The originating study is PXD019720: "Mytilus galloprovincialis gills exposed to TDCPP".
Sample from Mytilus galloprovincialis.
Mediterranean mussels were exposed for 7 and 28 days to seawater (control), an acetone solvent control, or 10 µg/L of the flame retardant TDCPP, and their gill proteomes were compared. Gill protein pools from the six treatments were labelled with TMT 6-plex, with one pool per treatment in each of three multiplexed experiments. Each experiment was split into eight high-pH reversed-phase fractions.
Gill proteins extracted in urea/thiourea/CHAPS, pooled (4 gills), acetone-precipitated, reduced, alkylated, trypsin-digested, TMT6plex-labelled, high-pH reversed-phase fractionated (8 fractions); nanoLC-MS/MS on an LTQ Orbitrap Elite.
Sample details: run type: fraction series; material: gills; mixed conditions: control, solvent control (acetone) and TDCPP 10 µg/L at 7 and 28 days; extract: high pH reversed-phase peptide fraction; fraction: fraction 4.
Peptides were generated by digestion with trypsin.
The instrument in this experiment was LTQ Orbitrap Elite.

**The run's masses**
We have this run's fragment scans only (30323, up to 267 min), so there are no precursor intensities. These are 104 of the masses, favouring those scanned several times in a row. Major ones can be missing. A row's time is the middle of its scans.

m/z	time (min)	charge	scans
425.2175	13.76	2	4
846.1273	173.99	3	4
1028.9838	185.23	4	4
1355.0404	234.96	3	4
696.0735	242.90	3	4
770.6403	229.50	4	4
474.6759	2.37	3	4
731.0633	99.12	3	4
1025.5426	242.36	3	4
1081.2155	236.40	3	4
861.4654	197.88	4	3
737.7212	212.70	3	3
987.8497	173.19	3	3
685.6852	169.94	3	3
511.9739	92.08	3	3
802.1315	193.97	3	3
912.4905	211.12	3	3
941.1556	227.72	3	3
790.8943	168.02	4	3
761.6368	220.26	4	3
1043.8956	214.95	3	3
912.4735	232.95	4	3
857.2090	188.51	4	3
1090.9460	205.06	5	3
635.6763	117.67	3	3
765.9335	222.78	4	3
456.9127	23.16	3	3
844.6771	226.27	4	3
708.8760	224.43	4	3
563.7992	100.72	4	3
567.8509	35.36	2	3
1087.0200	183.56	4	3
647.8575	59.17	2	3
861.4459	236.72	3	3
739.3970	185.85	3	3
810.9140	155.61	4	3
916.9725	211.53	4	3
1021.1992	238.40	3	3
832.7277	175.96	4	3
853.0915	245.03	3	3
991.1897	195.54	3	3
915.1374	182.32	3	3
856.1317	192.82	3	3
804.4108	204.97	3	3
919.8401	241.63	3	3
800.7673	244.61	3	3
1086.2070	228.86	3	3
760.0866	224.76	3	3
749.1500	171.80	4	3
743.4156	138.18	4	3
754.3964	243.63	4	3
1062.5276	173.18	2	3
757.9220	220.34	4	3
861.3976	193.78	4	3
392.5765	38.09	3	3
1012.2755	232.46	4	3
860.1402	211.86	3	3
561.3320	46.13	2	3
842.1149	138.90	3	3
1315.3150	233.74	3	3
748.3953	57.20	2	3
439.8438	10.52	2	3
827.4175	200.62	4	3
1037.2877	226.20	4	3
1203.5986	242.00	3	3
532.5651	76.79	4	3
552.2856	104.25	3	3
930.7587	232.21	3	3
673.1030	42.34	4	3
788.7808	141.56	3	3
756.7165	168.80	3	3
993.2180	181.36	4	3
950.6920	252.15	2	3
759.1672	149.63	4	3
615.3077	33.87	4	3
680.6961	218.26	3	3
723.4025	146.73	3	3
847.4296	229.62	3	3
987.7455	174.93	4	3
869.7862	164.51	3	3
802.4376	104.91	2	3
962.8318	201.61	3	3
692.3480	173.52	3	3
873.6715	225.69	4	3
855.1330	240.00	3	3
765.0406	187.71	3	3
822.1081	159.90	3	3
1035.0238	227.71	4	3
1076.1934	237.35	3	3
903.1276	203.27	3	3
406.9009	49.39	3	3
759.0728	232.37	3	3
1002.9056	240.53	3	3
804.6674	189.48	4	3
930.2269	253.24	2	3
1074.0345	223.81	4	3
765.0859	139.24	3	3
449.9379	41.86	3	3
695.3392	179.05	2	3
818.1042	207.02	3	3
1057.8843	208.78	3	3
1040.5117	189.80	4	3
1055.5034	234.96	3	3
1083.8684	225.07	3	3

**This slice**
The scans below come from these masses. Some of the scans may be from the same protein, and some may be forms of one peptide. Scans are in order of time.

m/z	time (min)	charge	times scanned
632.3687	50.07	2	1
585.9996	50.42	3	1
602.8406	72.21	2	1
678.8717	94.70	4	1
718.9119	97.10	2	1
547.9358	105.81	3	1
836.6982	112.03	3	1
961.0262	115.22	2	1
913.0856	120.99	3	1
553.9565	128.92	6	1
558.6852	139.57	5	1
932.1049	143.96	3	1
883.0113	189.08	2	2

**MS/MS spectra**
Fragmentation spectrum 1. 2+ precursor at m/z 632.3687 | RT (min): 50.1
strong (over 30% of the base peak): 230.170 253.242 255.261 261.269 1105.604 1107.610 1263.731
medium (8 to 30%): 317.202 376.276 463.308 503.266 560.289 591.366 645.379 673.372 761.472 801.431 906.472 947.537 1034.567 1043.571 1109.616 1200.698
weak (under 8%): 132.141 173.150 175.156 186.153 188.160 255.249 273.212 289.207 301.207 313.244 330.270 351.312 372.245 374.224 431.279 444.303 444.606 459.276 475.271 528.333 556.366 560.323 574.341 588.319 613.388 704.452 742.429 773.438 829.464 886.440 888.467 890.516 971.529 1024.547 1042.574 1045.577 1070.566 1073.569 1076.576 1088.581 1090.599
Likeliest peptide: (+229.16)-SGEGIQSK(+229.16)
Est. probability: 99%
Annotation:
y1 +K(+229.16): 376.276
y2 +S: 463.308
y3 +Q: 591.366
y4 +I: 704.452
y5 +G: 761.472
y6 +E: 890.516
y7 +G: 947.537
b1 +(+229.16)-S: 317.202
b2 +G: 374.224
b3 +E: 503.266
b4 +G: 560.289
b5 +I: 673.372
b6 +Q: 801.431
b7 +S: 888.467
y3-NH3: 574.341
a1: 289.207
a3: 475.271
a5: 645.379
a6: 773.438
p: 1263.731
tag ion: 230.170

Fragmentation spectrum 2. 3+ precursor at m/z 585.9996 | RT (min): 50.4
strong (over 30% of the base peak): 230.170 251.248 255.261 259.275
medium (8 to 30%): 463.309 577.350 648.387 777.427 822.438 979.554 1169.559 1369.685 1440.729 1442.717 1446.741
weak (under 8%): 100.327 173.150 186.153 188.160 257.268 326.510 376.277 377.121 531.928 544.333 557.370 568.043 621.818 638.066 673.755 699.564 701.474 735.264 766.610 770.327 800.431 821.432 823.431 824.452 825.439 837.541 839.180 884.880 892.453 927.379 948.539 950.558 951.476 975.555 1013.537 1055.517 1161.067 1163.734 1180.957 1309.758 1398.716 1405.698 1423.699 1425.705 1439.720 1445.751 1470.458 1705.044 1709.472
Likeliest peptide: (+229.16)-K(+229.16)NYDEANSK(+229.16)
Est. probability: 90%
Annotation:
y1 +K(+229.16): 376.277
y2 +S: 463.309
y3 +N: 577.350
y4 +A: 648.387
y5 +E: 777.427
y6 +D: 892.453
y7 +Y: 1055.517
y8 +N: 1169.559
b2 +(+229.16)-K(+229.16)N: 701.474
b4 +YD: 979.554
tag ion: 230.170

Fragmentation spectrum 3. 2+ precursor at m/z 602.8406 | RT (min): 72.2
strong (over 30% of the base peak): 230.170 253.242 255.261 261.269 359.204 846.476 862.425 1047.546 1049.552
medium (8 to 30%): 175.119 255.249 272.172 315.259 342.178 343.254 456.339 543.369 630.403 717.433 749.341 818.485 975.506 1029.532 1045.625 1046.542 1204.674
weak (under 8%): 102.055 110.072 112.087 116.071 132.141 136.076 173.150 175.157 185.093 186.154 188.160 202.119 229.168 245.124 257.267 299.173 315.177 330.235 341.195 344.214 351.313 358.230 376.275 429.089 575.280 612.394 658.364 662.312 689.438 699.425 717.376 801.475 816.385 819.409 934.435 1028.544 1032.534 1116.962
Likeliest peptide: (+229.16)-LLSSSEPSR
Est. probability: 99%
Annotation:
y1 +R: 175.119
y3 +PS: 359.204
y5 +SE: 575.280
y6 +S: 662.312
y7 +S: 749.341
y8 +L: 862.425
b1 +(+229.16)-L: 343.254
b2 +L: 456.339
b3 +S: 543.369
b4 +S: 630.403
b5 +S: 717.433
b6 +E: 846.476
y2-NH3: 245.124
y3-H2O: 341.195
y3-NH3: 342.178
b4-H2O: 612.394
b5-H2O: 699.425
a1: 315.259
a5: 689.438
a6: 818.485
p: 1204.674
imm. E: 102.055
imm. R-NH3: 112.087
tag ion: 230.170

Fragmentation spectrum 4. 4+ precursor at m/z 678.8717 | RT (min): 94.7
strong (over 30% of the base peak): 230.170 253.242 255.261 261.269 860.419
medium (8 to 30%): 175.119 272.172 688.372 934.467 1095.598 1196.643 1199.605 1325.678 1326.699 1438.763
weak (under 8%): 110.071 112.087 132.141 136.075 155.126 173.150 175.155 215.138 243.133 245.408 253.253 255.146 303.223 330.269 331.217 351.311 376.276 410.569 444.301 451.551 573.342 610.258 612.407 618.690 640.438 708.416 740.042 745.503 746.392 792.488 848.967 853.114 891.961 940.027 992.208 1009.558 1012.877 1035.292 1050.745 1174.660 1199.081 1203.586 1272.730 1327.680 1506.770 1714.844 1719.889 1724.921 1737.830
Likeliest peptide: (+229.16)-TLEDGDGK(+229.16)IETSSEYK(+229.16)PR
Est. probability: 99%
Annotation:
y1 +R: 175.119
y2 +P: 272.172
y4 +YK(+229.16): 792.488
y7 +SSE: 1095.598
y8 +T: 1196.643
y9 +E: 1325.678
y10 +I: 1438.763
b1 +(+229.16)-T: 331.217
b2 +L: 444.301
b3 +E: 573.342
b4 +D: 688.372
b6 +GD: 860.419
y2-NH3: 255.146
y3-NH3: 612.407
a1: 303.223
imm. R-NH3: 112.087
imm. Y: 136.075
tag ion: 230.170

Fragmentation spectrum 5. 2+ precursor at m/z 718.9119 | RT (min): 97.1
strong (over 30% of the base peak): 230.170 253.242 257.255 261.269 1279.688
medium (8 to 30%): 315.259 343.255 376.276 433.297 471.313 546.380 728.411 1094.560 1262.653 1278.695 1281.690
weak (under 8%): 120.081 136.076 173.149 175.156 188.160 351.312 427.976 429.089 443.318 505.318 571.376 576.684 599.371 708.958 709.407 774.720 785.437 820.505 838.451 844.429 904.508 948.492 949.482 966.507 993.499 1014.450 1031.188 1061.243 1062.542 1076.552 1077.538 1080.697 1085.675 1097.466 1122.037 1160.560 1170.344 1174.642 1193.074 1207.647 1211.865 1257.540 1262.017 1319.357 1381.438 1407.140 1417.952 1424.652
Likeliest peptide: (+229.16)-LQQEGFEK(+229.16)
Est. probability: 99%
Annotation:
y1 +K(+229.16): 376.276
y2 +E: 505.318
y4 +GF: 709.407
y5 +E: 838.451
y6 +Q: 966.507
y7 +Q: 1094.560
b1 +(+229.16)-L: 343.255
b2 +Q: 471.313
b3 +Q: 599.371
b4 +E: 728.411
b5 +G: 785.437
y6-H2O: 948.492
y6-NH3: 949.482
y7-H2O: 1076.552
y7-NH3: 1077.538
a1: 315.259
a2: 443.318
a3: 571.376
imm. F: 120.081
tag ion: 230.170

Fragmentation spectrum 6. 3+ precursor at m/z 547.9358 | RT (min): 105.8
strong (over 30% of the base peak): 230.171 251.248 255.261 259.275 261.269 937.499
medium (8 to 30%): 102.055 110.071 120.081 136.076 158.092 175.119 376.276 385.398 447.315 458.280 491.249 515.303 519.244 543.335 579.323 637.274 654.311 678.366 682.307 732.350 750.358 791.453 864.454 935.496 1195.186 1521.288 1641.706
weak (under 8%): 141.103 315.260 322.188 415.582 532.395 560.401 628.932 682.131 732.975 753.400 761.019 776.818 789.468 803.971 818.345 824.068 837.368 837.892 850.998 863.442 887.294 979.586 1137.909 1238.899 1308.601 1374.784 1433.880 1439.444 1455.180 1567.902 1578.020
Likeliest peptide: (+229.16)-EC(+57.02)YPLLTC(+57.02)SNR
Est. probability: 99%
Annotation:
y1 +R: 175.119
y5: 637.274
y6 +L: 750.358
y7 +L: 863.442
b2 +(+229.16)-EC(+57.02): 519.244
b3 +Y: 682.307
y1-NH3: 158.092
y6-H2O: 732.350
a2: 491.249
a3: 654.311
imm. E: 102.055
imm. Y: 136.076
tag ion: 230.171

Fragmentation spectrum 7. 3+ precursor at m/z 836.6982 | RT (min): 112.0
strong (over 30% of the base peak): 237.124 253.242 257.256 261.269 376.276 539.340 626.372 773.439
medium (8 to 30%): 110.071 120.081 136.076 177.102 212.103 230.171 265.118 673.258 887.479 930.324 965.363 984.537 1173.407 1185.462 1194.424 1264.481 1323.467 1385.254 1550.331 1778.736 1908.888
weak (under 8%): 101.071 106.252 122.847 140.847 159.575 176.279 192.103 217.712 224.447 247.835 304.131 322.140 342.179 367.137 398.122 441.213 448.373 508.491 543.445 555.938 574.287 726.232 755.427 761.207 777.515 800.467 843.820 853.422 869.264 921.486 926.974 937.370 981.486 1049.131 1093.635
Likeliest peptide: TYGFEDDHNDENSPNFSYK(+229.16)
Est. probability: 99%
Annotation:
y1 +K(+229.16): 376.276
y2 +Y: 539.340
y3 +S: 626.372
y4 +F: 773.439
y5 +N: 887.479
y6 +P: 984.537
b2 +TY: 265.118
b3 +G: 322.140
b8: 965.363
b10 +ND: 1194.424
b11 +E: 1323.467
y4-H2O: 755.427
b3-H2O: 304.131
a2: 237.124
a8: 937.370
int(PN): 212.103
int(DHN): 367.137
imm. H: 110.071
imm. F: 120.081
imm. Y: 136.076
tag ion: 230.171

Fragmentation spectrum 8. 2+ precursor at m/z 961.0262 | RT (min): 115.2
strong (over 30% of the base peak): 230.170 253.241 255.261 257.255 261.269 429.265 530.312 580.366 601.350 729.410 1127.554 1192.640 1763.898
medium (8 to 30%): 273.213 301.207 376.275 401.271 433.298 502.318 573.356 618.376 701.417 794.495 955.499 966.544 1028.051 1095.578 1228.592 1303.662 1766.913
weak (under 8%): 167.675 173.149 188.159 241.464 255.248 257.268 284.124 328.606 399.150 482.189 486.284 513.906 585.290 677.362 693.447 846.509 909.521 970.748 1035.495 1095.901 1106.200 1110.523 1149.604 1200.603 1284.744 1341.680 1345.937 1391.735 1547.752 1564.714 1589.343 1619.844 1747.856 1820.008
Likeliest peptide: (+229.16)-AQTAQPEGDTIFGK(+229.16)
Est. probability: 99%
Annotation:
y1 +K(+229.16): 376.275
y2 +G: 433.298
y3 +F: 580.366
y4 +I: 693.447
y5 +T: 794.495
y6 +D: 909.521
y7 +G: 966.544
y8 +E: 1095.578
y9 +P: 1192.640
y11 +AQ: 1391.735
b1 +(+229.16)-A: 301.207
b2 +Q: 429.265
b3 +T: 530.312
b4 +A: 601.350
b5 +Q: 729.410
b7 +PE: 955.499
b9 +GD: 1127.554
b10 +T: 1228.592
b11 +I: 1341.680
y10-NH3: 1303.662
b9-NH3: 1110.523
a1: 273.213
a2: 401.271
a3: 502.318
a4: 573.356
a5: 701.417
a10: 1200.603
int(PEG): 284.124
int(PEGD): 399.150
tag ion: 230.170

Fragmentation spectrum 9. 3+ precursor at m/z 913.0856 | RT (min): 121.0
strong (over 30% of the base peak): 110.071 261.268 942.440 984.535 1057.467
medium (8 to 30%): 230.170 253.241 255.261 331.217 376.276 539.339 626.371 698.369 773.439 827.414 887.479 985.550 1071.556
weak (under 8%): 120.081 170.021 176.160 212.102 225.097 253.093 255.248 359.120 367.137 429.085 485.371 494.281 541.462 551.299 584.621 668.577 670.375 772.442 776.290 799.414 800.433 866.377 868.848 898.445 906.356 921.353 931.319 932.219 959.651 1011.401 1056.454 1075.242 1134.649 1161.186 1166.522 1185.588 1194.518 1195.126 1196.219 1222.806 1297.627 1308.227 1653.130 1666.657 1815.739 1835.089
Relative to scan 7, this peptide measures about 229.16 Da heavier. The peaks in common include scan 7's y1, y2, y3, y4, y5 and y6. Moved by the same mass: that scan's b2 to 494.281, b3 to 551.299, b8 to 1194.518.
Likeliest peptide: (+229.16)-TYGFEDDHNDENSPNFSYK(+229.16)
Est. probability: 99%
Annotation:
y1 +K(+229.16): 376.276
y2 +Y: 539.339
y3 +S: 626.371
y4 +F: 773.439
y5 +N: 887.479
y6 +P: 984.535
y7 +S: 1071.556
b1 +(+229.16)-T: 331.217
b2 +Y: 494.281
b3 +G: 551.299
b4 +F: 698.369
b5 +E: 827.414
b6 +D: 942.440
b7 +D: 1057.467
b8 +H: 1194.518
y9-NH3: 1297.627
b13-NH3++: 868.848
a4: 670.375
a5: 799.414
int(PN): 212.102
int(DH-CO): 225.097
int(DH): 253.093
int(NDE): 359.120
int(DHN): 367.137
imm. H: 110.071
imm. F: 120.081
tag ion: 230.170

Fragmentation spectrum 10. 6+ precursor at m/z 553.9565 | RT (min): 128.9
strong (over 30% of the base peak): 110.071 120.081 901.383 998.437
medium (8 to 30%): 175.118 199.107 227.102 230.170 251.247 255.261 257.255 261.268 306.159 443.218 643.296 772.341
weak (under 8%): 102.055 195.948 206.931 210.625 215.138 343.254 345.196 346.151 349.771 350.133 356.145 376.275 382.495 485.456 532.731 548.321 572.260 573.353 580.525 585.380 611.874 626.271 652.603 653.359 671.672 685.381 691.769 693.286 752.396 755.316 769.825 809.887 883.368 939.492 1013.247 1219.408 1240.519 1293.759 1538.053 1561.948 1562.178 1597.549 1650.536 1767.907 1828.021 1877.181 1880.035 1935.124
Likeliest peptide: (+229.16)-DGK(+229.16)LDK(+229.16)TEFSDFLHPEEAEHMR
Est. probability: 90%
Annotation:
y1 +R: 175.118
y2 +M: 306.159
y3 +H: 443.218
y4 +E: 572.260
y5 +A: 643.296
y6 +E: 772.341
y7 +E: 901.383
y8 +P: 998.437
b1 +(+229.16)-D: 345.196
y5-NH3: 626.271
y6-NH3: 755.316
y7-H2O: 883.368
int(PE-CO): 199.107
int(PE): 227.102
int(FSD): 350.133
int(PEE): 356.145
int(PEEAEH): 693.286
imm. E: 102.055
imm. H: 110.071
imm. F: 120.081
tag ion: 230.170

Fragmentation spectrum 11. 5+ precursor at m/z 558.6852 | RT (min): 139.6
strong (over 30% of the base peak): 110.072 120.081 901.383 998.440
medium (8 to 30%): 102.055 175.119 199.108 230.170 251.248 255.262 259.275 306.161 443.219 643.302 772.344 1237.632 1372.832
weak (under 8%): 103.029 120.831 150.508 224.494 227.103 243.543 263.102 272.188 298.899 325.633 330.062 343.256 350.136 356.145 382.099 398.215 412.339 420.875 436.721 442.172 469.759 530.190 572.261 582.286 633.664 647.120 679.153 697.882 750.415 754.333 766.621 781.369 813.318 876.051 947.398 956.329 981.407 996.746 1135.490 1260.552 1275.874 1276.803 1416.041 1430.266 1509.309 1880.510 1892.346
Relative to scan 10, this peptide measures about 529.31 Da lighter. Shared peaks include scan 10's y1, y2, y3, y4, y5, y6, y7 and y8.
Likeliest peptide: (+229.16)-LDK(+229.16)TEFSDFLHPEEAEHMR
Est. probability: 99%
Annotation:
y1 +R: 175.119
y2 +M: 306.161
y3 +H: 443.219
y4 +E: 572.261
y5 +A: 643.302
y6 +E: 772.344
y7 +E: 901.383
y8 +P: 998.440
y9 +H: 1135.490
b1 +(+229.16)-L: 343.256
b8++: 697.882
y6-H2O: 754.333
y8-NH3: 981.407
int(PE-CO): 199.108
int(PE): 227.103
int(DF): 263.102
int(FSD): 350.136
int(PEE): 356.145
imm. E: 102.055
imm. H: 110.072
imm. F: 120.081
tag ion: 230.170

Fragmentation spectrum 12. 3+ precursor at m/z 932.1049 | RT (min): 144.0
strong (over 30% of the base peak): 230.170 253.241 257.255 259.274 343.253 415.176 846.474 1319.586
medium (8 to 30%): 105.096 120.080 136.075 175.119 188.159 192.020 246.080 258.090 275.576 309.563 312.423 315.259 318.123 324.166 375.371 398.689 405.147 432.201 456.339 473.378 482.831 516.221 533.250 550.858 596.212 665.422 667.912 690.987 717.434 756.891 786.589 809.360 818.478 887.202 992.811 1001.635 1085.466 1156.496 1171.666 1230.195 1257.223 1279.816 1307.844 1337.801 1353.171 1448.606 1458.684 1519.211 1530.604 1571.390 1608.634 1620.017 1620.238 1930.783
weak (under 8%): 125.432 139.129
Compared with scan 3, this peptide measures about 1589.63 Da heavier. Recurring here: that scan's b1, b2, b5, b6 and y1.
Likeliest peptide: (+229.16)-LLSSSEPSRC(+57.02)EYAFEFETPC(+57.02)R
Est. probability: 99%
Annotation:
y1 +R: 175.119
y3 +PC(+57.02): 432.201
y4 +T: 533.250
y6 +FE: 809.360
y8 +FE: 1085.466
y9 +A: 1156.496
y10 +Y: 1319.586
y11 +E: 1448.606
y12 +C(+57.02): 1608.634
b1 +(+229.16)-L: 343.253
b2 +L: 456.339
b5 +SSS: 717.434
b6 +E: 846.474
y2-NH3: 318.123
y3-NH3: 415.176
y4-NH3: 516.221
a1: 315.259
a6: 818.478
imm. F: 120.080
imm. Y: 136.075
tag ion: 230.170

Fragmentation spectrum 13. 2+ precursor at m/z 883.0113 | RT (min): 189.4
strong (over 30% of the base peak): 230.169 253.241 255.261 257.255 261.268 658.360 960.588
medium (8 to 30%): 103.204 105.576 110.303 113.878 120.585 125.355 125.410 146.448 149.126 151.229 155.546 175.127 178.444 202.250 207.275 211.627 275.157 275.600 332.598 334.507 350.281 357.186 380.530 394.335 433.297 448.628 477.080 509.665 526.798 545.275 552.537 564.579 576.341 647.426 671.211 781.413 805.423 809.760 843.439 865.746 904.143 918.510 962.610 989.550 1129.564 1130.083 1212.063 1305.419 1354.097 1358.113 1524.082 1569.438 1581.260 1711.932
Likeliest peptide: (+229.16)-EGEIFLAELTGK(+229.16)
Est. probability: 99%
Annotation:
y2 +GK(+229.16): 433.297
y4 +LT: 647.426
y7 +LAE: 960.588
b3 +(+229.16)-EGE: 545.275
b4 +I: 658.360
b5 +F: 805.423
b6 +L: 918.510
b7 +A: 989.550
tag ion: 230.169

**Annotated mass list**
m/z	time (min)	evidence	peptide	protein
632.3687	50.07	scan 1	(+229.16)-SGEGIQSK(+229.16)	Uncharacterized protein (A0A8B6DK78)
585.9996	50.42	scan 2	(+229.16)-K(+229.16)NYDEANSK(+229.16)	Glucosidase 2 subunit beta (A0A8B6BHJ8)
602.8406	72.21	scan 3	(+229.16)-LLSSSEPSR	Glucosidase 2 subunit beta (A0A8B6BHJ8)
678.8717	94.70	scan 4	(+229.16)-TLEDGDGK(+229.16)IETSSEYK(+229.16)PR	Uncharacterized protein (A0A8B6G177)
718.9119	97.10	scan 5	(+229.16)-LQQEGFEK(+229.16)	Glucosidase 2 subunit beta (A0A8B6BHJ8)
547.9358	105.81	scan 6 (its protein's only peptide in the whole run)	(+229.16)-EC(+57.02)YPLLTC(+57.02)SNR	Uncharacterized protein (A0A8B6FBQ4) (rests on one peptide)
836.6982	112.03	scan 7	TYGFEDDHNDENSPNFSYK(+229.16)	Reticulocalbin-3 (A0A8B6GTM1)
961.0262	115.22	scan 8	(+229.16)-AQTAQPEGDTIFGK(+229.16)	Histidine triad (HIT) family protein (A0A8B6C7Q3)
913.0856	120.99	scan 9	(+229.16)-TYGFEDDHNDENSPNFSYK(+229.16)	Reticulocalbin-3 (A0A8B6GTM1)
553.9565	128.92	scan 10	(+229.16)-DGK(+229.16)LDK(+229.16)TEFSDFLHPEEAEHMR	Reticulocalbin-3 (A0A8B6GTM1)
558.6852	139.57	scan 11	(+229.16)-LDK(+229.16)TEFSDFLHPEEAEHMR	Reticulocalbin-3 (A0A8B6GTM1)
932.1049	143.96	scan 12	(+229.16)-LLSSSEPSRC(+57.02)EYAFEFETPC(+57.02)R	Glucosidase 2 subunit beta (A0A8B6BHJ8)
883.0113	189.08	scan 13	(+229.16)-EGEIFLAELTGK(+229.16)	Uncharacterized protein (A0A8B6DK78)

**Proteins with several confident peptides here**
- Scans 1 and 13: 2 peptides of Uncharacterized protein (MGAL_10B005571, A0A8B6DK78). These scans cover residues 99-106 and 196-207 of its 724 residues.
- Scans 2, 3, 5 and 12: 4 peptides of Glucosidase 2 subunit beta (MGAL_10B008376, A0A8B6BHJ8). These scans cover residues 142-149, 408-416 and 524-544 of its 559 residues.
- Scans 7, 9, 10 and 11: 3 peptides of Reticulocalbin-3 (MGAL_10B092212B, A0A8B6GTM1). These scans cover residues 138-156 and 174-195 of its 320 residues.